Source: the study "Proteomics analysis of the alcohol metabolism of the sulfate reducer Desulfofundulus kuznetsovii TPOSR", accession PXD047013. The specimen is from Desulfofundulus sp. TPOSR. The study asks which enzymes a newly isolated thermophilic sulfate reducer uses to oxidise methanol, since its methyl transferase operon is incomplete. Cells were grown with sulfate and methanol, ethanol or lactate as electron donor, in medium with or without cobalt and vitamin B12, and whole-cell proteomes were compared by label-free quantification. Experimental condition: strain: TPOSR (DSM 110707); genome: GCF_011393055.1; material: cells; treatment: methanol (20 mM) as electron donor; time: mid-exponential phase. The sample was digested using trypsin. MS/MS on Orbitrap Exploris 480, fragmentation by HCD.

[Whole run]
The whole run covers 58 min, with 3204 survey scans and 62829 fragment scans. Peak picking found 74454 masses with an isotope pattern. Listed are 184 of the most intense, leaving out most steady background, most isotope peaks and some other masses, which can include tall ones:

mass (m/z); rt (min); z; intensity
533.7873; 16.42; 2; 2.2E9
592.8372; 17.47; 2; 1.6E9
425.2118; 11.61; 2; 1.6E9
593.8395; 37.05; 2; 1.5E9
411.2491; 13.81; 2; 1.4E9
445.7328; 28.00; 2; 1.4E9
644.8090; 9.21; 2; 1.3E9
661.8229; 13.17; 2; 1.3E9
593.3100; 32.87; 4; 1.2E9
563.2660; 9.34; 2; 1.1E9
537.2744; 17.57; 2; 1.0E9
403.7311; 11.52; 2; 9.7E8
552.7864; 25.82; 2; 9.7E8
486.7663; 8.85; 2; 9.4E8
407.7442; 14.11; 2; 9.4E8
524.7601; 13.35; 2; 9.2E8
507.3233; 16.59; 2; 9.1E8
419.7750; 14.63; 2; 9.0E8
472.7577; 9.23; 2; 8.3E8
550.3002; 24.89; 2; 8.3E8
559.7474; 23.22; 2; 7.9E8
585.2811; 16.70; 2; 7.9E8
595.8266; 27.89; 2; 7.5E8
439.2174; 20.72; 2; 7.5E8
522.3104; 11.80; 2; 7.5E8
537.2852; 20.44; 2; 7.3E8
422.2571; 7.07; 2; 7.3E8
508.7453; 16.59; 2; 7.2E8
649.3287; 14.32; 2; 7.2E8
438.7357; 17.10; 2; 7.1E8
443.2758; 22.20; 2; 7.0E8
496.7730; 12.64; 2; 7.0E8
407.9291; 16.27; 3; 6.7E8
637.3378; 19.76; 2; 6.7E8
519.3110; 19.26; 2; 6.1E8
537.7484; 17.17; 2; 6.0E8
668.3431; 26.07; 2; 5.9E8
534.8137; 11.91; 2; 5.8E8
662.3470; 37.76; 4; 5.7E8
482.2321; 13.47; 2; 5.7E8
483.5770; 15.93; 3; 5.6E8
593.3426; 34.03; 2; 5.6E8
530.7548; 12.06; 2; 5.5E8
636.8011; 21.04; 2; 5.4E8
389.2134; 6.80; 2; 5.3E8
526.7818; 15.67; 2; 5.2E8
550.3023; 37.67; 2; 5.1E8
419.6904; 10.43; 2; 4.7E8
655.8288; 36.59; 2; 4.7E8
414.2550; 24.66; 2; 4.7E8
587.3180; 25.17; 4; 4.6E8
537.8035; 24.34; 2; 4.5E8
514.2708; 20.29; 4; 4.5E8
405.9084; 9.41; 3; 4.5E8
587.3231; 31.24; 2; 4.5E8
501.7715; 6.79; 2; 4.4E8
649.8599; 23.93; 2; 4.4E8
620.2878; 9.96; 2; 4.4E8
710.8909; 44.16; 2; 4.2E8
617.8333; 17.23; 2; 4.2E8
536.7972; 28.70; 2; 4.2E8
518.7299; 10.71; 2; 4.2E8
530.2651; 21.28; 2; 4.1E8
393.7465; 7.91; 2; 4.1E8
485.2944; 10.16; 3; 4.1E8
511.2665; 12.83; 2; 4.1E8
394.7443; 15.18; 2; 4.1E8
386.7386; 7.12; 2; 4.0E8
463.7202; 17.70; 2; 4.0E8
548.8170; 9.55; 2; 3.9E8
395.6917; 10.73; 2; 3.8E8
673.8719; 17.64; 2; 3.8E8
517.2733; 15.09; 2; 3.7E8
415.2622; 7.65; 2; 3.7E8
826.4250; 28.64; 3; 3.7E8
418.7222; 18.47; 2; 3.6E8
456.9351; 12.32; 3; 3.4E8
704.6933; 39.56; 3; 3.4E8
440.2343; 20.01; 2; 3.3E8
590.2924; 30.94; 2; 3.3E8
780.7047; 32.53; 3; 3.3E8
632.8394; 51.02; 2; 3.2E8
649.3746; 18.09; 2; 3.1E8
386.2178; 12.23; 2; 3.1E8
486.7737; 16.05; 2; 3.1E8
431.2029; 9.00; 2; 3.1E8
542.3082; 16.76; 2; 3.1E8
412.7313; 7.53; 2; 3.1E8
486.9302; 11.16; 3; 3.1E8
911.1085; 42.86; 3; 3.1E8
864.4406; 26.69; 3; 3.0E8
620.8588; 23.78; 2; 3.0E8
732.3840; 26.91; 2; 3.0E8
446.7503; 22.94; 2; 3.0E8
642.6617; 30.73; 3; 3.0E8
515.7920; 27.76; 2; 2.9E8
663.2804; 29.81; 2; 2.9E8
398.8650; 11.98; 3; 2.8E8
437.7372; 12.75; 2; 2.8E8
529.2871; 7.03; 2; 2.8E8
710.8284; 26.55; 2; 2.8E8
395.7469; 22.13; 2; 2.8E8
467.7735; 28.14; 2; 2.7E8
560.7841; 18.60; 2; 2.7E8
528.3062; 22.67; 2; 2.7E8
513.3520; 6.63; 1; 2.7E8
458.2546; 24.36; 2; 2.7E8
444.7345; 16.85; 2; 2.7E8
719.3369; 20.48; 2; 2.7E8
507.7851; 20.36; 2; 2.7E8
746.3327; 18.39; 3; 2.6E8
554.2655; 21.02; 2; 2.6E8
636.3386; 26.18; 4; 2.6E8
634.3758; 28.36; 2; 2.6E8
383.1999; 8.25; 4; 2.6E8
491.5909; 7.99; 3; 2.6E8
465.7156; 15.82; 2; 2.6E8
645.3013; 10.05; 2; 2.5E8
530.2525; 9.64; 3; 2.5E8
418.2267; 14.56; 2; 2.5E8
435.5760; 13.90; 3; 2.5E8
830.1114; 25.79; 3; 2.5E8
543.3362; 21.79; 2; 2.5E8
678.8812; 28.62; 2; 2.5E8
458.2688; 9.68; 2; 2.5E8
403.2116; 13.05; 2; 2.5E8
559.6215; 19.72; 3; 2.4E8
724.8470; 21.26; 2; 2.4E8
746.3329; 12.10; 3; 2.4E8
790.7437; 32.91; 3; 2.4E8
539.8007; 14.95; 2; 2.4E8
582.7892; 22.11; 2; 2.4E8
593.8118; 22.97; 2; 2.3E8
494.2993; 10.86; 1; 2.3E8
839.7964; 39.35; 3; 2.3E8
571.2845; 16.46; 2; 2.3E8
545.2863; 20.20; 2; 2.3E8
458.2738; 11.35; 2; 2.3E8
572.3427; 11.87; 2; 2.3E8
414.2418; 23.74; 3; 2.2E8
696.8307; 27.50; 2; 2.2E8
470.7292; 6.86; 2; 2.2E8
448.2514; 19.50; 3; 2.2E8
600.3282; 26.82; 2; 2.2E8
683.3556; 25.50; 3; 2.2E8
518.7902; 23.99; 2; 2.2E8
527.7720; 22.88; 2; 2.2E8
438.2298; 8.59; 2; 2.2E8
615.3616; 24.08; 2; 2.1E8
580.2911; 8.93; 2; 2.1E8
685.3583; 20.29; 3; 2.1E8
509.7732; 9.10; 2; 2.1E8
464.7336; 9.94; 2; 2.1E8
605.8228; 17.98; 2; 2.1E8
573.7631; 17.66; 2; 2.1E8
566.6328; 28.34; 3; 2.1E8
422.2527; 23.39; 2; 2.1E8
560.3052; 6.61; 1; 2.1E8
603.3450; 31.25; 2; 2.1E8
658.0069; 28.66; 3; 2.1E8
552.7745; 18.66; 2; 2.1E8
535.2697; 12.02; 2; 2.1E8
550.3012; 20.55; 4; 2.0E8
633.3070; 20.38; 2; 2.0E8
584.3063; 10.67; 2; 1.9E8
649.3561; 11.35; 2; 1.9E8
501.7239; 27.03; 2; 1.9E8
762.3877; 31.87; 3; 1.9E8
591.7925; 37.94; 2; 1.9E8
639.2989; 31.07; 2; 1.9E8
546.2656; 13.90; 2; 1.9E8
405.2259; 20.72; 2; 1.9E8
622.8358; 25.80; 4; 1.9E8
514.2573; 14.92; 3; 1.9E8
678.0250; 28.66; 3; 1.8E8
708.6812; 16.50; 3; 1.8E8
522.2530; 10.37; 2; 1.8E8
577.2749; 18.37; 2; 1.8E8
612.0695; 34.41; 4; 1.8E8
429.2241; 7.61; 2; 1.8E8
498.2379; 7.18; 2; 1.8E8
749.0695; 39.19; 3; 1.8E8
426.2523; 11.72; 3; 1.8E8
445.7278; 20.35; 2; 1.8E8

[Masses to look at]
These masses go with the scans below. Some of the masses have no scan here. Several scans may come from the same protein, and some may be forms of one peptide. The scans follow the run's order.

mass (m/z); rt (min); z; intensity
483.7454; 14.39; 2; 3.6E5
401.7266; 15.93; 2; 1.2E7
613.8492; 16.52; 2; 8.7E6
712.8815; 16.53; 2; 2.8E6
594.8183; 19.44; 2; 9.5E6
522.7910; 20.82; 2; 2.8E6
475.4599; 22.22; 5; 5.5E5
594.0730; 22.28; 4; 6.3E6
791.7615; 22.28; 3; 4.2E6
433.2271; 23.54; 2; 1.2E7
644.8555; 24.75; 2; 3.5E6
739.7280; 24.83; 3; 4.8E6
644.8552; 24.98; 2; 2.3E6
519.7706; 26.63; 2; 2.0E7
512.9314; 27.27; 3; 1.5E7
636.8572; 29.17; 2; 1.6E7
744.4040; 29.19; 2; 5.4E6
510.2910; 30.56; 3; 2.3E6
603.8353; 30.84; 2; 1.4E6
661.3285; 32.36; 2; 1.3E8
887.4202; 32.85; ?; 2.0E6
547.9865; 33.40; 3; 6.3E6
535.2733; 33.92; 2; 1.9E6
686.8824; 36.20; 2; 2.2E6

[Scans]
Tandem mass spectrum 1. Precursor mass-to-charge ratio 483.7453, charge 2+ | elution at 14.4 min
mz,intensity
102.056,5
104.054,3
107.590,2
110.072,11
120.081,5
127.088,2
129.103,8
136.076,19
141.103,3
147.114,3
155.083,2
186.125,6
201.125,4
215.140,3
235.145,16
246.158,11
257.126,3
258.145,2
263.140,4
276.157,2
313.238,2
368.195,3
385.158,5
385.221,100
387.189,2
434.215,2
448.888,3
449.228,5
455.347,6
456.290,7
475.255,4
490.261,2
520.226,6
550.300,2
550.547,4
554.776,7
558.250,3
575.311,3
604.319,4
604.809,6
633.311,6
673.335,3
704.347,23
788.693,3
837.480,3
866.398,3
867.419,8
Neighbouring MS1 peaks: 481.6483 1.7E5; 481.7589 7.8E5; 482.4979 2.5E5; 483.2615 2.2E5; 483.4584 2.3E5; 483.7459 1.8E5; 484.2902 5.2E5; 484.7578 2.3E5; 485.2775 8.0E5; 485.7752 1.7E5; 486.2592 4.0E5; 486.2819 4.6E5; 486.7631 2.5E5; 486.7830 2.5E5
Peak identities: y1 = 147.114, y2 = 276.157, y4 = 520.226, y5 = 633.311, y6 = 704.347, y7 = 867.419, y7^2 = 434.215, b2 = 263.140, y1-H2O = 129.103, y2-H2O = 258.145, y3-H2O = 387.189, a2 = 235.145, imm. E = 102.056, imm. Y = 136.076
Call: VYAIDEEK, probability 99%

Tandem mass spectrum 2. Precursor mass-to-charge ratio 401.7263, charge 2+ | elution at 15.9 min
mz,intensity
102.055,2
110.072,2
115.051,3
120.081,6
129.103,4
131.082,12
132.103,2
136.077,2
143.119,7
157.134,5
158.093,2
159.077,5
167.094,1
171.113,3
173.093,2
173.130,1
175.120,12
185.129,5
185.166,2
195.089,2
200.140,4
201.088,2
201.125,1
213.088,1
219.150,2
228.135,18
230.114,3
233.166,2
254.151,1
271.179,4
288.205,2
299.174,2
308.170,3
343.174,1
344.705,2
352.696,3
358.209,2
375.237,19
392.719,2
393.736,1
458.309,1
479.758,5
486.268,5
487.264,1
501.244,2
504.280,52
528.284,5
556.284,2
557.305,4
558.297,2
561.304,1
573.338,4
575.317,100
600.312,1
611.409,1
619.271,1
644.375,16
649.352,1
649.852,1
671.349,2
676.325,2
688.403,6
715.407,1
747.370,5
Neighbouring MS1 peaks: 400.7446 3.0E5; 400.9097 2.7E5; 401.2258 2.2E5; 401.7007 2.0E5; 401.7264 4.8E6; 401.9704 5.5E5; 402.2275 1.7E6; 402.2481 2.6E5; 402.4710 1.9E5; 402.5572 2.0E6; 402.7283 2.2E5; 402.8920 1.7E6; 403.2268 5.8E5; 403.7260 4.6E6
Peak identities: y1 = 175.120, y2 = 288.205, y3 = 375.237, y4 = 504.280, y5 = 575.317, y6 = 688.403, y6^2 = 344.705, b2 = 115.051, b3 = 228.135, b4 = 299.174, y1-NH3 = 158.093, y2-NH3 = 271.179, y3-NH3 = 358.209, y4-H2O = 486.268, y5-H2O = 557.305, a3 = 200.140, prec-H2O^2 = 392.719, GL-CO internal = 143.119, LA-CO internal = 157.134, GL internal = 171.113, AE-CO internal = 173.093, SL-CO internal = 173.130, LA internal = 185.129, AE internal = 201.088, SL internal = 201.125, imm. E = 102.055
Call: GGLAESLR, probability 99%

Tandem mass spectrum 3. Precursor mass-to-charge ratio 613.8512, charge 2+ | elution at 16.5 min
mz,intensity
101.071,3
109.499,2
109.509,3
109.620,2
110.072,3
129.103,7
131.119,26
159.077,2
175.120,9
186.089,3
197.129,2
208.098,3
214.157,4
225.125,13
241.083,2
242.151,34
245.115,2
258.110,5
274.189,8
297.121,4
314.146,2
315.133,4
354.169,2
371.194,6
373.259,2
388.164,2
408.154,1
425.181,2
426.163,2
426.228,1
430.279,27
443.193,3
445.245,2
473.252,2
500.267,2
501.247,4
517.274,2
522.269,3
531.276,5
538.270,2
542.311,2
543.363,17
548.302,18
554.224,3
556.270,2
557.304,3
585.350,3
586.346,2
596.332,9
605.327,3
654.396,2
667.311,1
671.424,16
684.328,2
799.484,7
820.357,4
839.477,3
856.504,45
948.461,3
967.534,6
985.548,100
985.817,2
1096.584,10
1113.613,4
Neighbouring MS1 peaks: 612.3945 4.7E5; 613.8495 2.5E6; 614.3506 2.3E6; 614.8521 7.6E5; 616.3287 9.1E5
Peak identities: y1 = 175.120, y2 = 274.189, y3 = 373.259, y4 = 430.279, y5 = 543.363, y6 = 671.424, y7 = 799.484, y8 = 856.504, y9 = 985.548, y10 = 1113.613, y10^2 = 557.304, b2 = 242.151, b3 = 371.194, b5 = 556.270, b6 = 684.328, y6-NH3 = 654.396, y8-NH3 = 839.477, y9-H2O = 967.534, y10-NH3 = 1096.584, y10-H2O^2 = 548.302, b2-NH3 = 225.125, b3-NH3 = 354.169, b5-H2O = 538.270, b6-NH3 = 667.311, a2 = 214.157, GQ internal = 186.089, QE internal = 258.110, QEG-H2O internal = 297.121, GQQ internal = 314.146, QEG internal = 315.133, QEGQ internal = 443.193, imm. Q = 101.071
Call: LQEGQQIGVVR, probability 99%

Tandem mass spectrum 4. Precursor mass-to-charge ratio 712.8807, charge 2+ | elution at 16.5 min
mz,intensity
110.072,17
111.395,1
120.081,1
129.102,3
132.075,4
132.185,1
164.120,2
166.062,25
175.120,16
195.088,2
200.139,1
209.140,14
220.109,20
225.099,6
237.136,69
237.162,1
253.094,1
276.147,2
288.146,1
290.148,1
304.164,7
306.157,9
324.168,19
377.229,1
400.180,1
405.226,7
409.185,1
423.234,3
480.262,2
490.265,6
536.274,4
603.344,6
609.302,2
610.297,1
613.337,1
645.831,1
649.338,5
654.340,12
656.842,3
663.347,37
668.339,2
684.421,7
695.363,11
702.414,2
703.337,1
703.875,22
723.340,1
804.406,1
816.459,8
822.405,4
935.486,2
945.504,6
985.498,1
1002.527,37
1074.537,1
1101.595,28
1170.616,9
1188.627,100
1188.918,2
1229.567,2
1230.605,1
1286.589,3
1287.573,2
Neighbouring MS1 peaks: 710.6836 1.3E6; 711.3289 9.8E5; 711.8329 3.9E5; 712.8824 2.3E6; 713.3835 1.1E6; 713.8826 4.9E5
Peak identities: y1 = 175.120, y2 = 290.148, y4 = 490.265, y5 = 603.344, y6 = 702.414, y7 = 816.459, y8 = 945.504, y9 = 1002.527, y10 = 1101.595, y11 = 1188.627, y12^2 = 663.347, b2 = 237.136, b3 = 324.168, b4 = 423.234, b5 = 480.262, b6 = 609.302, b7 = 723.340, b8 = 822.405, y9-NH3 = 985.498, y11-H2O = 1170.616, y12-H2O^2 = 654.340, b3-H2O = 306.157, b4-H2O = 405.226, b8-H2O = 804.406, a2 = 209.140, prec-H2O^2 = 703.875, HS internal = 225.099, imm. H = 110.072
Call: VHSVGENVITVDR, probability 99%

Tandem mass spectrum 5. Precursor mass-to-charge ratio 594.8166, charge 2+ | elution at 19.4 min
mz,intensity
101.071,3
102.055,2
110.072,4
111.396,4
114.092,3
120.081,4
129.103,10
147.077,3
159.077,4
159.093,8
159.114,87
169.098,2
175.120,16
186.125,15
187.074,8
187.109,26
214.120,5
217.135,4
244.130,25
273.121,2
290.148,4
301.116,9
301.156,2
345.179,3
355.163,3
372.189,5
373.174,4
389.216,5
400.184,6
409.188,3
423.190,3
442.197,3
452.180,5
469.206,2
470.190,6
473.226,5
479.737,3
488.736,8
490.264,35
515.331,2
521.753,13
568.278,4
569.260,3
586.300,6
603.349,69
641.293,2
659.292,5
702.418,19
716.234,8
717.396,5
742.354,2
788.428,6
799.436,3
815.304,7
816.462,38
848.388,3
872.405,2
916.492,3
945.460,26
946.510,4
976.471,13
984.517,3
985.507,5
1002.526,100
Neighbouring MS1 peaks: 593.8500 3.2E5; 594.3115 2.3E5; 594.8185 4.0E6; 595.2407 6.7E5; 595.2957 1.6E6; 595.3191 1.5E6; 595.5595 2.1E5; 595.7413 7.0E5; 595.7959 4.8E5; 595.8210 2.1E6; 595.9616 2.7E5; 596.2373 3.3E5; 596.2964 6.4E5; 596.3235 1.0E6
Relative to scan 4, the neutral mass is about 236.13 Da lighter. Shared peaks include that scan's y1, y2, y4, y5, y6, y7 and y9. Moved by the same mass: that scan's b4 to 187.109 (b2 here), b5 to 244.130 (b3 here), b6 to 373.174 (b4 here).
Peak identities: y1 = 175.120, y2 = 290.148, y3 = 389.216, y4 = 490.264, y5 = 603.349, y6 = 702.418, y7 = 816.462, y9 = 1002.526, b2 = 187.109, b3 = 244.130, b4 = 373.174, y2-NH3 = 273.121, y3-NH3 = 372.189, y7-NH3 = 799.436, y9-H2O = 984.517, y9-NH3 = 985.507, b2-H2O = 169.098, b4-H2O = 355.163, b5-H2O = 469.206, b5-NH3 = 470.190, b6-H2O = 568.278, b6-NH3 = 569.260, a2 = 159.114, a4 = 345.179, prec-NH3^2 = 586.300, GE-CO internal = 159.077, NV-CO internal = 186.125, GE internal = 187.074, NV internal = 214.120, GEN internal = 301.116, VGEN internal = 400.184, imm. E = 102.055
Call: SVGENVITVDR, probability 99%

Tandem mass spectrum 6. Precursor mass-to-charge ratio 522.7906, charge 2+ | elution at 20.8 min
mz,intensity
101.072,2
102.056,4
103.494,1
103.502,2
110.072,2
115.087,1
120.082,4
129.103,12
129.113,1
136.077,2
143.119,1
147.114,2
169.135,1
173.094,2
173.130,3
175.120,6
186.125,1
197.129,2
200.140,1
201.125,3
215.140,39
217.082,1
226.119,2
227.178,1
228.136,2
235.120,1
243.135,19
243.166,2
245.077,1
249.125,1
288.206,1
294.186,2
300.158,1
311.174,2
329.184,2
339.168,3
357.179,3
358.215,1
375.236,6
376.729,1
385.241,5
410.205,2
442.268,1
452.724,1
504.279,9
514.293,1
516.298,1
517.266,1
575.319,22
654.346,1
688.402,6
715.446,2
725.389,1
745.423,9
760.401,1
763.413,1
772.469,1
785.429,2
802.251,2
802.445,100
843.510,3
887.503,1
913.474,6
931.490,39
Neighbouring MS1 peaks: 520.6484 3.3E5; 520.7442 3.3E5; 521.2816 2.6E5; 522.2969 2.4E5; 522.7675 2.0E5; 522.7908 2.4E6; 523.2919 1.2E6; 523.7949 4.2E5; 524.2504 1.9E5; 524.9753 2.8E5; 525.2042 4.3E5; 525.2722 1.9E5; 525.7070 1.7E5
Against scan 2, the neutral mass is about 242.13 Da heavier. Recurring here: that scan's y1, y2, y3, y4, y5 and y6. Shifted by that mass: scan 2's b2 to 357.179 (b4 here).
Peak identities: y1 = 175.120, y2 = 288.206, y3 = 375.236, y4 = 504.279, y5 = 575.319, y6 = 688.402, y7 = 745.423, y8 = 802.445, y9 = 931.490, b2 = 243.135, b3 = 300.158, b4 = 357.179, y3-NH3 = 358.215, y9-H2O = 913.474, b4-H2O = 339.168, a2 = 215.140, a4 = 329.184, SL-CO internal = 173.130, SL internal = 201.125, ES internal = 217.082, GGL internal = 228.136, imm. E = 102.056, imm. R = 129.113
Call: IEGGLAESLR, probability 99%

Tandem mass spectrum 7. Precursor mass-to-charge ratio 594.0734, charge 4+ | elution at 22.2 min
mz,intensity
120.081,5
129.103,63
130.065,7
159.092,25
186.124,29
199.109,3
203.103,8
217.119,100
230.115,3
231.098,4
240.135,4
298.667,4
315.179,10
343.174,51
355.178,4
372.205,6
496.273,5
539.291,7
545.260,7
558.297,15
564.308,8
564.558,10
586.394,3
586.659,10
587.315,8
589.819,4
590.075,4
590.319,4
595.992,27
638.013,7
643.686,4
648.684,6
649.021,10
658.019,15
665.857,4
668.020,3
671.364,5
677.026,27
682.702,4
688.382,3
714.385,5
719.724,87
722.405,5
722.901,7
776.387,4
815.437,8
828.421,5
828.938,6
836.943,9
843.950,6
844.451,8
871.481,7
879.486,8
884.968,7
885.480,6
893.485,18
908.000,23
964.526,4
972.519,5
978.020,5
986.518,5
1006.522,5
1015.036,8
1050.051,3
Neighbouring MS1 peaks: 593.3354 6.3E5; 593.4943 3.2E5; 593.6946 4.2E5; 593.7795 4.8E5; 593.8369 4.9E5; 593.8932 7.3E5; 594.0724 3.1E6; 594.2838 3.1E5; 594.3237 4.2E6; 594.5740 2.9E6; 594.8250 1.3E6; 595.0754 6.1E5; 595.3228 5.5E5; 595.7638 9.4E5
Peak identities: y2 = 217.119, b3 = 343.174, b5^2 = 298.667, b13^3 = 496.273, b14^3 = 539.291, b15^2 = 836.943, b15^3 = 558.297, b16^2 = 893.485, b16^3 = 595.992, b17^2 = 986.518, b17^3 = 658.019, b18^2 = 1015.036, b18^3 = 677.026, b19^3 = 719.724, y2-H2O = 199.109, b12-NH3^2 = 671.364, b15-NH3^2 = 828.421, b16-NH3^2 = 884.968, b18-NH3^2 = 1006.522, a3 = 315.179, prec-NH3^4 = 589.819, GK internal = 186.124, WGK internal = 372.205, imm. F = 120.081, imm. W = 159.092, prec-NH3^4 M+1 = 590.075
Call: RGEPRPRPPFPAQEGLWGKPT, probability 70%

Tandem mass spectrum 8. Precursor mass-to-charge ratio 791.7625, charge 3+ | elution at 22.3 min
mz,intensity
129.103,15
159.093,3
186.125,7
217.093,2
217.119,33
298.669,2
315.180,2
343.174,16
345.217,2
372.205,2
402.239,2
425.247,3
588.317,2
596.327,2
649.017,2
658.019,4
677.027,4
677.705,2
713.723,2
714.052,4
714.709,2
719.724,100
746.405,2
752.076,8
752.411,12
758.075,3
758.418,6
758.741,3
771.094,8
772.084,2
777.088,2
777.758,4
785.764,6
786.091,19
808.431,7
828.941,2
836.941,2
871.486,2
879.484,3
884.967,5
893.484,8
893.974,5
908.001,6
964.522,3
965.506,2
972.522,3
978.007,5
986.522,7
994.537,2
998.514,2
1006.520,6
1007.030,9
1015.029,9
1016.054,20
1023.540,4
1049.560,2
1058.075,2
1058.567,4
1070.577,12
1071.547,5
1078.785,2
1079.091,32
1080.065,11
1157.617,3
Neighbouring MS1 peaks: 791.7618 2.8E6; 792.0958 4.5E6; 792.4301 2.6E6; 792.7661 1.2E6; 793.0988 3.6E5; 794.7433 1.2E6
Peak identities: y2 = 217.119, y3 = 345.217, y4 = 402.239, y5 = 588.317, y7 = 758.418, y18^2 = 1016.054, y18^3 = 677.705, b3 = 343.174, b5 = 596.327, b5^2 = 298.669, b7^2 = 425.247, b14^2 = 808.431, b15^2 = 836.941, b16^2 = 893.484, b17^2 = 986.522, b18^2 = 1015.029, b19^2 = 1079.091, b16-NH3^2 = 884.967, b17-NH3^2 = 978.007, b18-NH3^2 = 1006.520, b19-NH3^2 = 1070.577, a3 = 315.180, prec-H2O^3 = 785.764, prec-NH3^3 = 786.091, GK internal = 186.125, WGK internal = 372.205, imm. W = 159.093, b18-NH3^2 M+1 = 1007.030
Call: RGEPRPRPPFPAQEGLWGKPT, probability 90%

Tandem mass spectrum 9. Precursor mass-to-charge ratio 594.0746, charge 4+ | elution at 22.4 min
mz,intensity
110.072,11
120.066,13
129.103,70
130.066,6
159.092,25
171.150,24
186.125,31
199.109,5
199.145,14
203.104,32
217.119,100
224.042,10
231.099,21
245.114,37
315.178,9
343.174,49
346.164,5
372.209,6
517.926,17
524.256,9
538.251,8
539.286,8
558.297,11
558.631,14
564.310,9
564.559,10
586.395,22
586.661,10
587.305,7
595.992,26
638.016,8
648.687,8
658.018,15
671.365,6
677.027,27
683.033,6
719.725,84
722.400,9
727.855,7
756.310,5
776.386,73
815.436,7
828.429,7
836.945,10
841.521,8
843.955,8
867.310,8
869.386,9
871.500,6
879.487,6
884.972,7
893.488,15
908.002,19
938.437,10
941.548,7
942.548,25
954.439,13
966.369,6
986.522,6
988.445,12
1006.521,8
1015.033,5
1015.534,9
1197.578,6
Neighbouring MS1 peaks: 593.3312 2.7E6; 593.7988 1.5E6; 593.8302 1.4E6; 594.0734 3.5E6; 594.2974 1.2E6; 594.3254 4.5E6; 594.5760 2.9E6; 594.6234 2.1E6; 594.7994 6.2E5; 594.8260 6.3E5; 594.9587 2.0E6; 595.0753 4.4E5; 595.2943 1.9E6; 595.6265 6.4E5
Same neutral mass as scan 8, at another charge and at about the same time. Shared peaks include scan 8's b3, b15^2, b16^2, b17^2, b18^2 and y2.
Peak identities: y1 = 120.066, y2 = 217.119, y9 = 1015.534, b3 = 343.174, b14^3 = 539.286, b15^2 = 836.945, b15^3 = 558.297, b16^2 = 893.488, b16^3 = 595.992, b17^2 = 986.522, b17^3 = 658.018, b18^2 = 1015.033, b18^3 = 677.027, b19^3 = 719.725, y2-H2O = 199.109, b12-NH3^2 = 671.365, b15-NH3^2 = 828.429, b16-NH3^2 = 884.972, b18-NH3^2 = 1006.521, a3 = 315.178, GK internal = 186.125, imm. W = 159.092, b15^3 M+1 = 558.631
Call: RGEPRPRPPFPAQEGLWGKPT, probability 85%

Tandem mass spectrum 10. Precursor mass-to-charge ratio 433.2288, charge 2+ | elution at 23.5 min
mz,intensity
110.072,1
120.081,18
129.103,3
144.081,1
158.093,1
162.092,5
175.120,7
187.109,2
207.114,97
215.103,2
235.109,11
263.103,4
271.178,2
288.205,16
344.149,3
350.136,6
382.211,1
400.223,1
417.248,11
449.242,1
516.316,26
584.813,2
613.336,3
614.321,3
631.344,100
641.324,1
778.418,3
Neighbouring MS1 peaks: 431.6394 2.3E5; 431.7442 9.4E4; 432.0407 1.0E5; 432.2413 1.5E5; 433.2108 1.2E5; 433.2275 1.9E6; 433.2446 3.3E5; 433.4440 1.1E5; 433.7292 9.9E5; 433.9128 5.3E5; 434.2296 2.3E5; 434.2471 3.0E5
Peak identities: y1 = 175.120, y2 = 288.205, y3 = 417.248, y4 = 516.316, y5 = 631.344, y6 = 778.418, b2 = 235.109, b3 = 350.136, y1-NH3 = 158.093, y2-NH3 = 271.178, y3-NH3 = 400.223, y5-H2O = 613.336, y5-NH3 = 614.321, a2 = 207.114, DV-CO internal = 187.109, DV internal = 215.103, FD internal = 263.103, DVE internal = 344.149, imm. F = 120.081
Call: SFDVEIR, probability 99%

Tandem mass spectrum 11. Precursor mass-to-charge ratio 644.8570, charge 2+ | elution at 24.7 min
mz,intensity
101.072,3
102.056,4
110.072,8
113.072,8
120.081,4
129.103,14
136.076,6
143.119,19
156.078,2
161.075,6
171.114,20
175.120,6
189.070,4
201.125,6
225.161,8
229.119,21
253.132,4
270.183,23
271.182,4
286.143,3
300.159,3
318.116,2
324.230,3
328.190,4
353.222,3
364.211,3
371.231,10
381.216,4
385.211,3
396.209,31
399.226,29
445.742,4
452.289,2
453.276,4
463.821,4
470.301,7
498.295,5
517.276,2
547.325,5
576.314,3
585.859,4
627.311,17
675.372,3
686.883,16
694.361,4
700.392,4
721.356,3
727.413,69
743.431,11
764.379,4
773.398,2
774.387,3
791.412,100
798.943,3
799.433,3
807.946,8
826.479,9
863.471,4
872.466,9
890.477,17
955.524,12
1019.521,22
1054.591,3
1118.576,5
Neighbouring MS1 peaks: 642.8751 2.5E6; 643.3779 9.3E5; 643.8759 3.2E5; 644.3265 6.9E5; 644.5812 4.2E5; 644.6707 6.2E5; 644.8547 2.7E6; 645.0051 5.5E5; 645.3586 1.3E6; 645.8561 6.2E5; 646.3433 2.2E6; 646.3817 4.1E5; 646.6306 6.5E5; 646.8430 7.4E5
Peak identities: y1 = 175.120, y5 = 547.325, y6 = 694.361, y7 = 791.412, y7^2 = 396.209, y8 = 890.477, y8^2 = 445.742, y9 = 1019.521, b2 = 171.114, b3 = 270.183, b4 = 399.226, b5 = 498.295, y2-NH3 = 271.182, y7-CH4SO = 727.413, y7-H2O = 773.398, y7-NH3 = 774.387, y7-CH4SO^2 = 364.211, y8-CH4SO = 826.479, y8-H2O = 872.466, y9-CH4SO = 955.524, y10-CH4SO = 1054.591, b4-H2O = 381.216, a2 = 143.119, a4 = 371.231, a5 = 470.301, VE-CO internal = 201.125, VE internal = 229.119, VEV internal = 328.190, imm. E = 102.056
Call: GLVEVPM[Oxidation]GTTLR, probability 99%

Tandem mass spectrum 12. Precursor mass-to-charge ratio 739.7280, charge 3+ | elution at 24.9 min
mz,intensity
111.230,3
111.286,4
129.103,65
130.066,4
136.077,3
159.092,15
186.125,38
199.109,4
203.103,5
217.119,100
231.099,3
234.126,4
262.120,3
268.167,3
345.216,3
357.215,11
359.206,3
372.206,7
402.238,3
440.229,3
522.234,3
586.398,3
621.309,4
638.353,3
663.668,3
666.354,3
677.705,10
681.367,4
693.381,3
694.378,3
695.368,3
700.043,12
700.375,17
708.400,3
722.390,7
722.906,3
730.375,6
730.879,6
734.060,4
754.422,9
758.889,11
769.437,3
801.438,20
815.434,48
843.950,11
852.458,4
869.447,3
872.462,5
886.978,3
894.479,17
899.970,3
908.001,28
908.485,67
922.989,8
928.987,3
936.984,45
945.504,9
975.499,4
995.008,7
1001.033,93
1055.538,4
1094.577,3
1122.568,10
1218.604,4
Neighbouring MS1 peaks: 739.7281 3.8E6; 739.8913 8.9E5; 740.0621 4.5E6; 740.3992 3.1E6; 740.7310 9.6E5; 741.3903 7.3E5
Compared with scan 8, this peptide measures about 156.10 Da lighter. The peaks in common include that scan's y2, y3, y4 and y18^3. Moved by the same mass, divided by the ion's charge: that scan's b5 to 440.229 (b4 here), b14^2 to 730.375 (b13^2 here), b15^2 to 758.889 (b14^2 here), b16^2 to 815.434 (b15^2 here), b17^2 to 908.485 (b16^2 here).
Peak identities: y2 = 217.119, y3 = 345.216, y4 = 402.238, y18^3 = 677.705, b4 = 440.229, b6 = 693.381, b13^2 = 730.375, b14^2 = 758.889, b15^2 = 815.434, b16^2 = 908.485, b17^2 = 936.984, b18^2 = 1001.033, y2-H2O = 199.109, y8-H2O = 869.447, b16-NH3^2 = 899.970, prec-NH3^3 = 734.060, GK internal = 186.125, WGK internal = 372.206, imm. W = 159.092, b13^2 M+1 = 730.879
Call: GEPRPRPPFPAQEGLWGKPT, probability 90%

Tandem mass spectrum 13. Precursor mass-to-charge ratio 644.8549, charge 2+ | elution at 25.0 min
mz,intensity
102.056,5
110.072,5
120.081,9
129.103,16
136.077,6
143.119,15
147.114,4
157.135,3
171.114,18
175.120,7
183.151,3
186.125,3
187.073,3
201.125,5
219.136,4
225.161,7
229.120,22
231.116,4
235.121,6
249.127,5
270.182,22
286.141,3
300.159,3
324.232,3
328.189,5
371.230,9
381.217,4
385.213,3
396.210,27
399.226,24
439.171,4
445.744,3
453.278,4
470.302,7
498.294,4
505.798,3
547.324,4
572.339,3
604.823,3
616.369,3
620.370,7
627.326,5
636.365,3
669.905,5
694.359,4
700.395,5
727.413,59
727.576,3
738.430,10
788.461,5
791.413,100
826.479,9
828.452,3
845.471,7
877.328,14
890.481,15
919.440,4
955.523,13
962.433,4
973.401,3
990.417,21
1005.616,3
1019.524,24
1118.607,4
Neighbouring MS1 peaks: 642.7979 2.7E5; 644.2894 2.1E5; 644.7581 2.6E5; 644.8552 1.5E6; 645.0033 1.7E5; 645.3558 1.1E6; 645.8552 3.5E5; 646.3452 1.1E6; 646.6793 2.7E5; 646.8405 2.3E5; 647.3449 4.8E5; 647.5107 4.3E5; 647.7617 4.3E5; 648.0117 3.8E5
The same precursor as scan 11 and at about the same time. Shared peaks include scan 11's y1, y5, y6, y7, y7^2, y8, y8^2 and y9.
Peak identities: y1 = 175.120, y5 = 547.324, y6 = 694.359, y7 = 791.413, y7^2 = 396.210, y8 = 890.481, y8^2 = 445.744, y9 = 1019.524, b2 = 171.114, b3 = 270.182, b4 = 399.226, b5 = 498.294, y7-CH4SO = 727.413, y8-CH4SO = 826.479, y9-CH4SO = 955.523, b4-H2O = 381.217, a2 = 143.119, a4 = 371.230, a5 = 470.302, VE-CO internal = 201.125, VE internal = 229.120, VEV internal = 328.189, imm. E = 102.056
Call: GLVEVPM[Oxidation]GTTLR, probability 99%

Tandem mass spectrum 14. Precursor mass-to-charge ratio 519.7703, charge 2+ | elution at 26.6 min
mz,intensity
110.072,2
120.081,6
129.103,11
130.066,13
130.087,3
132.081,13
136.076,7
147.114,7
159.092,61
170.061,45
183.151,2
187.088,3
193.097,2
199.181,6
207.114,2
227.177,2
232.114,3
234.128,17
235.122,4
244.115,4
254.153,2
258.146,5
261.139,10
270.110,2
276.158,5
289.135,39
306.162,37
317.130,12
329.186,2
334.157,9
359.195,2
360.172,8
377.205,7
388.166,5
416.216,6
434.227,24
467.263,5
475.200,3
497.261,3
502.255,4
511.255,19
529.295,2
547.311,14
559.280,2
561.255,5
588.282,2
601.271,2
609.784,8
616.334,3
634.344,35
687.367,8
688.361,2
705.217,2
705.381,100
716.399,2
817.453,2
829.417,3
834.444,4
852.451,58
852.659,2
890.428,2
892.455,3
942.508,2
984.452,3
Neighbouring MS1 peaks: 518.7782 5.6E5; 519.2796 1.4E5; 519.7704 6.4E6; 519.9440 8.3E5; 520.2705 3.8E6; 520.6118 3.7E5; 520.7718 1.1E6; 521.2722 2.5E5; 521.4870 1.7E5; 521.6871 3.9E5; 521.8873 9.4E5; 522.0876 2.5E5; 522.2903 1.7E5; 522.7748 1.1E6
Peak identities: y1 = 147.114, y2 = 276.158, y3 = 377.205, y4 = 434.227, y5 = 547.311, y6 = 634.344, y7 = 705.381, y8 = 852.451, b2 = 334.157, y1-H2O = 129.103, y1-NH3 = 130.087, y2-H2O = 258.146, y3-H2O = 359.195, y4-H2O = 416.216, y6-H2O = 616.334, y7-H2O = 687.367, y7-NH3 = 688.361, y8-H2O = 834.444, a2 = 306.162, prec-NH3^2 = 511.255, ASIG internal = 329.186, imm. F = 120.081, imm. W = 159.092
Call: WFASIGTEK, probability 99%

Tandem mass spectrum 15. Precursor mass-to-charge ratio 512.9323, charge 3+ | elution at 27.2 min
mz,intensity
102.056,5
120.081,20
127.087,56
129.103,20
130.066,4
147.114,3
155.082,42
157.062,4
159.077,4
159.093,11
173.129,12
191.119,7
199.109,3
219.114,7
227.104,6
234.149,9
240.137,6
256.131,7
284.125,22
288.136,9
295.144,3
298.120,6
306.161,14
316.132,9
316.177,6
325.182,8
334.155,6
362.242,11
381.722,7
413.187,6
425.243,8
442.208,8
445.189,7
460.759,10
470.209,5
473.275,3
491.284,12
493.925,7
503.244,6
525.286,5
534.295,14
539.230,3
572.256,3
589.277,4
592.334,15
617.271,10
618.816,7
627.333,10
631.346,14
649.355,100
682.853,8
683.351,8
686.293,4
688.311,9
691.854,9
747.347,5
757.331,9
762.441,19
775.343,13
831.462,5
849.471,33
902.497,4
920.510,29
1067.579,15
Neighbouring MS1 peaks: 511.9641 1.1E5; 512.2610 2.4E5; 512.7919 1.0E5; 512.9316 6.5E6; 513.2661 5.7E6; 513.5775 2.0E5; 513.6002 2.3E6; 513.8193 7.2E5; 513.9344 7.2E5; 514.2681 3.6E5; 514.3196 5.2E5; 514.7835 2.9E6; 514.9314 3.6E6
Peak identities: y1 = 147.114, y2 = 234.149, y3 = 362.242, y4 = 491.284, y5 = 592.334, y6 = 649.355, y6^2 = 325.182, y7 = 762.441, y7^2 = 381.722, y8 = 849.471, y8^2 = 425.243, y9 = 920.510, y9^2 = 460.759, y10 = 1067.579, y10^2 = 534.295, y11^2 = 627.333, y12^2 = 691.854, y13^3 = 493.925, b2 = 155.082, b3 = 284.125, b4 = 470.209, b5 = 617.271, b6 = 688.311, b7 = 775.343, y1-H2O = 129.103, y4-H2O = 473.275, y6-H2O = 631.346, y6-H2O^2 = 316.177, y8-H2O = 831.462, y9-H2O = 902.497, y10-H2O^2 = 525.286, y11-NH3^2 = 618.816, y12-H2O^2 = 682.853, b7-H2O = 757.331, a2 = 127.087, a3 = 256.131, a4 = 442.208, a5 = 589.277, a7 = 747.347, AS internal = 159.077, FA-CO internal = 191.119, PE-CO internal = 199.109, FA internal = 219.114, PE internal = 227.104, EW-CO internal = 288.136, EW-H2O internal = 298.120, WF-CO internal = 306.161, EW internal = 316.132, WF internal = 334.155, PEW internal = 413.187, imm. E = 102.056, imm. F = 120.081, imm. W = 159.093, y12-H2O^2 M+1 = 683.351
Call: GPEWFASIGTEKSK, probability 99%

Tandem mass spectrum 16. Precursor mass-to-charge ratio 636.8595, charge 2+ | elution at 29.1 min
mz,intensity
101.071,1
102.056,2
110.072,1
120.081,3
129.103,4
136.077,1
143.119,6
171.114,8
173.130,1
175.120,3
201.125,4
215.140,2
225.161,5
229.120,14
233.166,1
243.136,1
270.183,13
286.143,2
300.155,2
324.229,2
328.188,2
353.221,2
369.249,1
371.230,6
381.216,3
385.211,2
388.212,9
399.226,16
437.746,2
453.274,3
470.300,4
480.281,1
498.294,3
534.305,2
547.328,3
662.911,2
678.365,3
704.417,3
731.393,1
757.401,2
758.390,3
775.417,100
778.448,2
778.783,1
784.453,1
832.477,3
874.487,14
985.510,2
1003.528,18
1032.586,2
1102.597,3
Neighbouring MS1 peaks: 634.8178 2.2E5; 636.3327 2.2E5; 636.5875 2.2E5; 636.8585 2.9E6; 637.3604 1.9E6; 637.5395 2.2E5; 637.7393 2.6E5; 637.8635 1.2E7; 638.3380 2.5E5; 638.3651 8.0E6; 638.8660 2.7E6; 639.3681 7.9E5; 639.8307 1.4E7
Against scan 13, the neutral mass is about 15.99 Da lighter. Recurring here: scan 13's b2, b3, b4, b5, y1 and y5. Shifted by that mass, divided by the ion's charge: scan 13's y6 to 678.365, y7 to 775.417, y7^2 to 388.212, y8 to 874.487, y8^2 to 437.746.
Peak identities: y1 = 175.120, y5 = 547.328, y6 = 678.365, y7 = 775.417, y7^2 = 388.212, y8 = 874.487, y8^2 = 437.746, y9 = 1003.528, y10 = 1102.597, b2 = 171.114, b3 = 270.183, b4 = 399.226, b5 = 498.294, b10 = 985.510, y7-H2O = 757.401, y7-NH3 = 758.390, b4-H2O = 381.216, b5-H2O = 480.281, a2 = 143.119, a4 = 371.230, a5 = 470.300, VE-CO internal = 201.125, TL internal = 215.140, VE internal = 229.120, VEV internal = 328.188, imm. E = 102.056
Call: GLVEVPMGTTLR, probability 99%

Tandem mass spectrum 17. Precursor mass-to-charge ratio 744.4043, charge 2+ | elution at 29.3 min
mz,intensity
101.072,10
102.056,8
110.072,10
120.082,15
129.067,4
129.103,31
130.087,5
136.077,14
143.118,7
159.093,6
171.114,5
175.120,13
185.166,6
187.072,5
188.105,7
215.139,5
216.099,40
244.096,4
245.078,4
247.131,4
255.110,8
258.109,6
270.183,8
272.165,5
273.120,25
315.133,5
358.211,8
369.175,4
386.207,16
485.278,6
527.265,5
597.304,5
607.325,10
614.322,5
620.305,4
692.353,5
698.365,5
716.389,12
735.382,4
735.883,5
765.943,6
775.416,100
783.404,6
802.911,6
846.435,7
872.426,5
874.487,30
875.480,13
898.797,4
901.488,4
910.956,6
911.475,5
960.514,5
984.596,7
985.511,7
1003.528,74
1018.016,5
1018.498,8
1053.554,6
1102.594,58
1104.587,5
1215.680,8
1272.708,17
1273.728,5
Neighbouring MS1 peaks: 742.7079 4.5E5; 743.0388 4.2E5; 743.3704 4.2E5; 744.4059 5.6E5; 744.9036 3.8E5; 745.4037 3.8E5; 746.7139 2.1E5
Against scan 16, the neutral mass is about 215.09 Da heavier. The two peak together, so the shorter may have broken off the longer in the ion source. The peaks in common include scan 16's y1, y7, y8, y9 and y10. Moved by the same mass: that scan's b2 to 386.207 (b4 here), b3 to 485.278 (b5 here), b4 to 614.322 (b6 here).
Peak identities: y1 = 175.120, y7 = 775.416, y8 = 874.487, y9 = 1003.528, y10 = 1102.594, y11 = 1215.680, y12 = 1272.708, b2 = 216.099, b3 = 273.120, b4 = 386.207, b5 = 485.278, b6 = 614.322, y9-H2O = 985.511, b3-H2O = 255.110, b4-NH3 = 369.175, a2 = 188.105, a4 = 358.211, prec-NH3^2 = 735.883, GL-CO internal = 143.118, GL internal = 171.114, TL internal = 215.139, GLV internal = 270.183, TGL internal = 272.165, imm. E = 102.056
Call: NTGLVEVPMGTTLR, probability 99%

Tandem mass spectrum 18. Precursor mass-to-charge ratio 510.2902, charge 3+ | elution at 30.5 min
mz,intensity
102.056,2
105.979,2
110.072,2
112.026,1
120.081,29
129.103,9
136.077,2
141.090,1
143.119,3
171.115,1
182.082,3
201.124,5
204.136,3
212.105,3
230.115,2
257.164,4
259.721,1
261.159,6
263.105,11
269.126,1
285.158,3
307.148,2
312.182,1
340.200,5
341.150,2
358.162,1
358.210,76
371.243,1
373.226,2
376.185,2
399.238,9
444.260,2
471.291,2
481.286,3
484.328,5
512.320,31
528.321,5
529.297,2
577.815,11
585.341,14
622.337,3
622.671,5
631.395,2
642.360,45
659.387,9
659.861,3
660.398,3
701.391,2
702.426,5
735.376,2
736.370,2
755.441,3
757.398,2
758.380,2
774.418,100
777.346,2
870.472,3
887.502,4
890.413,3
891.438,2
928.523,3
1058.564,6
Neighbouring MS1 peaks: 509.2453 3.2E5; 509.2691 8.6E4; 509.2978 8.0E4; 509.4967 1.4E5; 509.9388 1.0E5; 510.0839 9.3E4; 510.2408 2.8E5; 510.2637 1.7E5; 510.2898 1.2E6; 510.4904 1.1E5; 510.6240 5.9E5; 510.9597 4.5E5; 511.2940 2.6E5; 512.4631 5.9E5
Peak identities: y2 = 204.136, y3 = 261.159, y4 = 358.210, y5 = 471.291, y6 = 528.321, y7 = 585.341, y8 = 642.360, y9 = 755.441, y10 = 870.472, b3 = 399.238, b4 = 512.320, b5 = 659.387, b6 = 774.418, b7 = 887.502, b7^2 = 444.260, b10 = 1058.564, y1-H2O = 129.103, y4-H2O = 340.200, b2-NH3 = 269.126, b6-NH3 = 757.398, b11-NH3^2 = 577.815, a3 = 371.243, a4 = 484.328, a5 = 631.395, IG-CO internal = 143.119, IG internal = 171.115, PGG internal = 212.105, FD internal = 263.105, IGGG internal = 285.158, IFD internal = 376.185, imm. E = 102.056, imm. F = 120.081
Call: REIIFDIGGGIPGGK, probability 99%

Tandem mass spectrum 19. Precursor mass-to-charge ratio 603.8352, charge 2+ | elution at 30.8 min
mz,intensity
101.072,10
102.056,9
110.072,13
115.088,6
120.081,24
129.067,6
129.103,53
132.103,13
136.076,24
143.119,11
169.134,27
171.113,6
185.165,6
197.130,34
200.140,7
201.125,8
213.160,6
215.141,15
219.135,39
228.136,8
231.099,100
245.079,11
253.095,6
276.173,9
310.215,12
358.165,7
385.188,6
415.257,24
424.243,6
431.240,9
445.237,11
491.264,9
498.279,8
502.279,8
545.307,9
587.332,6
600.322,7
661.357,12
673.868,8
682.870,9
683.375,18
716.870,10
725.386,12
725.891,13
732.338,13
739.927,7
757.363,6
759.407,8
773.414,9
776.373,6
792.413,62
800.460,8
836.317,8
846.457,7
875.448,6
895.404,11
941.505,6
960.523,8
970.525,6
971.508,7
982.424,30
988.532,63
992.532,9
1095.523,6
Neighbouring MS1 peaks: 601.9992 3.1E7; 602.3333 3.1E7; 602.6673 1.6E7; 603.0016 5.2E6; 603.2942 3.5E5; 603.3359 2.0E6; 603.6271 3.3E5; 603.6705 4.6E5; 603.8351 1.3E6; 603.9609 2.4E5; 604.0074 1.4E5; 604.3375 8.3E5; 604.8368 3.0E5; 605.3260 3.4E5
Peak identities: y2 = 219.135, y4 = 415.257, b4 = 491.264, b7 = 792.413, b8^2 = 445.237, b9 = 988.532, y2-H2O = 201.125, b9-H2O = 970.525, b9-NH3 = 971.508, PVI internal = 310.215, imm. Q = 101.072, imm. F = 120.081
Call: SKQFIGMPVIS, probability 98%

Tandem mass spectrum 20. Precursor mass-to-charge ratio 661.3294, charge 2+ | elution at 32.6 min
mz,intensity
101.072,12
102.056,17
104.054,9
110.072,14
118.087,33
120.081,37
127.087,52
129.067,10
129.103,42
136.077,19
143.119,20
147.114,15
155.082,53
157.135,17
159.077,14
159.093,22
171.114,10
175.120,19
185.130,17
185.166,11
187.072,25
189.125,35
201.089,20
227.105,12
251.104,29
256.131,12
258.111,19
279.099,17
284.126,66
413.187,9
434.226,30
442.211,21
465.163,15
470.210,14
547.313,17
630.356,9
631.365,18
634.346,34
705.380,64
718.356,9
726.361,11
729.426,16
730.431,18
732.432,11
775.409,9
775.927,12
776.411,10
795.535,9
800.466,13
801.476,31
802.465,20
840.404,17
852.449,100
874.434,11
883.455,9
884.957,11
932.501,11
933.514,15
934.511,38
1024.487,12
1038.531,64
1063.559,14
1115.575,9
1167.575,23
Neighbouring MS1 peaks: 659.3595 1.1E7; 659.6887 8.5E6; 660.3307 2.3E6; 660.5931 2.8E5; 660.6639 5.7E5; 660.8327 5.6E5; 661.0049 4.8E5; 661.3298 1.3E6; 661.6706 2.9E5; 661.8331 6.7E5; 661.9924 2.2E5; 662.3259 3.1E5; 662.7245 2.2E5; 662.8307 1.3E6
Relative to scan 15, this peptide measures about 215.13 Da lighter. The peaks in common include that scan's b2, b3, b4 and y1. Moved by the same mass: that scan's y6 to 434.226 (y4 here), y7 to 547.313 (y5 here), y8 to 634.346 (y6 here), y9 to 705.380 (y7 here), y10 to 852.449 (y8 here).
Peak identities: y1 = 147.114, y4 = 434.226, y5 = 547.313, y6 = 634.346, y7 = 705.380, y8 = 852.449, y9 = 1038.531, y10 = 1167.575, b2 = 155.082, b3 = 284.126, b4 = 470.210, y1-H2O = 129.103, a2 = 127.087, a3 = 256.131, a4 = 442.211, IG-CO internal = 143.119, AS internal = 159.077, IG internal = 171.114, PE internal = 227.105, PEW internal = 413.187, imm. E = 102.056, imm. F = 120.081, imm. W = 159.093
Call: GPEWFASIGTEK, probability 99%

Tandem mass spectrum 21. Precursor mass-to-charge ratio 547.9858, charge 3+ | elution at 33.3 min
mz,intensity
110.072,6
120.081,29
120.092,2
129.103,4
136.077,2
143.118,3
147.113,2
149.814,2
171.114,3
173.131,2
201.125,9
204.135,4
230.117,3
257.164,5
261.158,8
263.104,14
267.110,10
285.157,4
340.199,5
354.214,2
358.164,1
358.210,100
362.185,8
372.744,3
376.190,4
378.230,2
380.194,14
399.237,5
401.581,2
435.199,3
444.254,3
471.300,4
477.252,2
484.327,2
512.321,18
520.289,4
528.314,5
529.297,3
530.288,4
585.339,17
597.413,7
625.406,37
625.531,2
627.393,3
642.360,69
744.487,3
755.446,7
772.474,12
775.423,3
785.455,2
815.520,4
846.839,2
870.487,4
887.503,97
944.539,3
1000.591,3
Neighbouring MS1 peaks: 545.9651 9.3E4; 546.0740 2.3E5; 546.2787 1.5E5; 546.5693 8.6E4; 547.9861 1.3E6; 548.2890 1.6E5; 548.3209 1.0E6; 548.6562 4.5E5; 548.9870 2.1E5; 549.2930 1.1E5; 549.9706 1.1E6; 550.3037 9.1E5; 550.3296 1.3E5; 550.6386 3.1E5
Compared with scan 18, the neutral mass is about 113.09 Da heavier. Recurring here: that scan's y2, y3, y4, y5, y6, y7, y8 and y9. Shifted by that mass: scan 18's b3 to 512.321 (b4 here), b4 to 625.406 (b5 here), b5 to 772.474 (b6 here), b6 to 887.503 (b7 here), b7 to 1000.591 (b8 here).
Peak identities: y1 = 147.113, y2 = 204.135, y3 = 261.158, y4 = 358.210, y5 = 471.300, y6 = 528.314, y7 = 585.339, y8 = 642.360, y9 = 755.446, y9^2 = 378.230, b3 = 399.237, b4 = 512.321, b5 = 625.406, b6 = 772.474, b7 = 887.503, b7^2 = 444.254, b8 = 1000.591, y1-H2O = 129.103, y4-H2O = 340.199, a4 = 484.327, a5 = 597.413, IG-CO internal = 143.118, IG internal = 171.114, FD internal = 263.104, IGGG internal = 285.157, IFD internal = 376.190, imm. F = 120.081
Call: LREIIFDIGGGIPGGK, probability 99%

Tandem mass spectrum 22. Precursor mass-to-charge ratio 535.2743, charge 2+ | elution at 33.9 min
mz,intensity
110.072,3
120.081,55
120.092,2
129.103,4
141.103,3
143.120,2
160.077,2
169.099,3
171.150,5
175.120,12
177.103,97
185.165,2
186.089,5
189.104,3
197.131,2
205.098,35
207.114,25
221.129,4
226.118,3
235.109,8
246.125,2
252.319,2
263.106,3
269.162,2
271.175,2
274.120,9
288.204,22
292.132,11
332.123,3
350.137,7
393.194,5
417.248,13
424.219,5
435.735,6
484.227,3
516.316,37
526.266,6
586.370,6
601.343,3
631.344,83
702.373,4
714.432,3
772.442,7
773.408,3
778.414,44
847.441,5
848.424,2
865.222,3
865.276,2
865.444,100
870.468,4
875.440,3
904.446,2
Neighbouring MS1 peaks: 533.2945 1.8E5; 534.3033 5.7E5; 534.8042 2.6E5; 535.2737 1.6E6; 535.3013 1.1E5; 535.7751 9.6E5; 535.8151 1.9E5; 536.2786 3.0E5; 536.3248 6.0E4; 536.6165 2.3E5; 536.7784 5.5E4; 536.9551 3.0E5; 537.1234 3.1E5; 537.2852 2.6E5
Compared with scan 10, the neutral mass is about 204.09 Da heavier. Recurring here: scan 10's y1, y2, y3, y4, y5 and y6.
Peak identities: y1 = 175.120, y2 = 288.204, y3 = 417.248, y4 = 516.316, y5 = 631.344, y6 = 778.414, y7 = 865.444, b2 = 205.098, b3 = 292.132, y2-NH3 = 271.175, y7-H2O = 847.441, y7-NH3 = 848.424, y7-H2O^2 = 424.219, b3-H2O = 274.120, a2 = 177.103, prec-H2O^2 = 526.266, FS-CO internal = 207.114, FS internal = 235.109, FD internal = 263.106, SFD-H2O internal = 332.123, SFD internal = 350.137, imm. F = 120.081
Call: GFSFDVEIR, probability 99%

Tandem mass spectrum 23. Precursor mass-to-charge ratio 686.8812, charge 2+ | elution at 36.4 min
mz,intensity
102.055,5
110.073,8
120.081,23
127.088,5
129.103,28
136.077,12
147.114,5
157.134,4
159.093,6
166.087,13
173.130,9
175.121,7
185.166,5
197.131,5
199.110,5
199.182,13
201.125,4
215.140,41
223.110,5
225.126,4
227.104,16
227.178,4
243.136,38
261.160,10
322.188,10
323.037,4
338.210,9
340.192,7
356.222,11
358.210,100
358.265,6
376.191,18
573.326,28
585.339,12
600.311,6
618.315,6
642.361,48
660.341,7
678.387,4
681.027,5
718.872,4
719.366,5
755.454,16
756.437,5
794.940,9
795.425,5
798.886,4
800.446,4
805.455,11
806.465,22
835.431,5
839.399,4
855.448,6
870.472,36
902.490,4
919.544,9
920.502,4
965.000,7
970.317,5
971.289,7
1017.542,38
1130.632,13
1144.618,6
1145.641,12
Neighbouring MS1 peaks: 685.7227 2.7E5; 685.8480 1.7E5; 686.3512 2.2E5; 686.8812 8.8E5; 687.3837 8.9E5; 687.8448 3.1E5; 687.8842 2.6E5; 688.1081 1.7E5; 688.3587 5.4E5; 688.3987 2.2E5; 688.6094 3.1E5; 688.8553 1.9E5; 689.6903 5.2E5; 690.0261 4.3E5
Compared with scan 18, the neutral mass is about 156.10 Da lighter. The peaks in common include that scan's y3, y4, y7, y8, y9 and y10. Shifted by that mass: that scan's b3 to 243.136 (b2 here), b4 to 356.222 (b3 here), b6 to 618.315 (b5 here).
Peak identities: y1 = 147.114, y3 = 261.160, y4 = 358.210, y7 = 585.339, y8 = 642.361, y9 = 755.454, y10 = 870.472, y11 = 1017.542, y12 = 1130.632, b2 = 243.136, b3 = 356.222, b5 = 618.315, y1-H2O = 129.103, b2-H2O = 225.126, b3-H2O = 338.210, b5-H2O = 600.311, a1 = 102.055, a2 = 215.140, II-CO internal = 199.182, II internal = 227.178, IFD internal = 376.191, imm. F = 120.081
Call: EIIFDIGGGIPGGK, probability 99%

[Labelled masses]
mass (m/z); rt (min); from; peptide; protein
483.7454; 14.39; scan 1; VYAIDEEK; NAD(P)-dependent iron-only hydrogenase diaphorase component flavoprotein (A0A1M6EML6)
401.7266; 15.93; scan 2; GGLAESLR; Uncharacterized protein YrrD, contains PRC-barrel domain (A0A1M6CUK1)
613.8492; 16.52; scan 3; LQEGQQIGVVR; Uncharacterized protein YrrD, contains PRC-barrel domain (A0A1M6CUK1)
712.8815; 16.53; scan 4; VHSVGENVITVDR; Uncharacterized protein YrrD, contains PRC-barrel domain (A0A1M6CUK1)
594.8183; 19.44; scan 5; SVGENVITVDR; Uncharacterized protein YrrD, contains PRC-barrel domain (A0A1M6CUK1)
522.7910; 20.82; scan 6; IEGGLAESLR; Uncharacterized protein YrrD, contains PRC-barrel domain (A0A1M6CUK1)
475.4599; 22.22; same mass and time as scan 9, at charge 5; RGEPRPRPPFPAQEGLWGKPT; NAD(P)-dependent iron-only hydrogenase diaphorase component flavoprotein (A0A1M6EML6)
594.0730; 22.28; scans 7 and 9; RGEPRPRPPFPAQEGLWGKPT; NAD(P)-dependent iron-only hydrogenase diaphorase component flavoprotein (A0A1M6EML6)
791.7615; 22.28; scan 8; RGEPRPRPPFPAQEGLWGKPT; NAD(P)-dependent iron-only hydrogenase diaphorase component flavoprotein (A0A1M6EML6)
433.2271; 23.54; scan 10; SFDVEIR; NAD(P)-dependent iron-only hydrogenase diaphorase component flavoprotein (A0A1M6EML6)
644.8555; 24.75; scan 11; GLVEVPM[Oxidation]GTTLR; NAD(P)-dependent iron-only hydrogenase diaphorase component flavoprotein (A0A1M6EML6)
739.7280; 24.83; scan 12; GEPRPRPPFPAQEGLWGKPT; NAD(P)-dependent iron-only hydrogenase diaphorase component flavoprotein (A0A1M6EML6)
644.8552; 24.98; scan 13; GLVEVPM[Oxidation]GTTLR; NAD(P)-dependent iron-only hydrogenase diaphorase component flavoprotein (A0A1M6EML6)
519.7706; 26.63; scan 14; WFASIGTEK; NAD(P)-dependent iron-only hydrogenase diaphorase component flavoprotein (A0A1M6EML6)
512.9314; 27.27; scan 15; GPEWFASIGTEKSK; NAD(P)-dependent iron-only hydrogenase diaphorase component flavoprotein (A0A1M6EML6)
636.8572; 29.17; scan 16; GLVEVPMGTTLR; NAD(P)-dependent iron-only hydrogenase diaphorase component flavoprotein (A0A1M6EML6)
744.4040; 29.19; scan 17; NTGLVEVPMGTTLR; NAD(P)-dependent iron-only hydrogenase diaphorase component flavoprotein (A0A1M6EML6)
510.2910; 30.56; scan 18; REIIFDIGGGIPGGK; NAD(P)-dependent iron-only hydrogenase diaphorase component flavoprotein (A0A1M6EML6)
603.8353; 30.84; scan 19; SKQFIGMPVIS; a variant or close relative of Uncharacterized protein YrrD, contains PRC-barrel domain (A0A1M6CUK1)
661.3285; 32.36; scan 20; GPEWFASIGTEK; NAD(P)-dependent iron-only hydrogenase diaphorase component flavoprotein (A0A1M6EML6)
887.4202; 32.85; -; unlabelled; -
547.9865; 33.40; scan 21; LREIIFDIGGGIPGGK; NAD(P)-dependent iron-only hydrogenase diaphorase component flavoprotein (A0A1M6EML6)
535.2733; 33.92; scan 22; GFSFDVEIR; NAD(P)-dependent iron-only hydrogenase diaphorase component flavoprotein (A0A1M6EML6)
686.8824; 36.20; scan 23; EIIFDIGGGIPGGK; NAD(P)-dependent iron-only hydrogenase diaphorase component flavoprotein (A0A1M6EML6)

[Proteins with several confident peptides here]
- Scans 1, 8, 9, 10, 11, 12, 13, 14, 15, 16, 17, 18, 20, 21, 22 and 23: 13 peptides of NAD(P)-dependent iron-only hydrogenase diaphorase component flavoprotein (SAMN02745219_01251, A0A1M6EML6, Desulfofundulus thermosubterraneus). These scans cover residues 268-276, 298-318, 336-349, 362-389 and 541-548 of its 597 residues. Scan 7 may belong here too.
- Scans 2, 3, 4, 5, 6 and 19: 6 peptides of Uncharacterized protein YrrD, contains PRC-barrel domain (SAMN02745219_00764, A0A1M6CUK1, Desulfofundulus thermosubterraneus) or of its close relatives.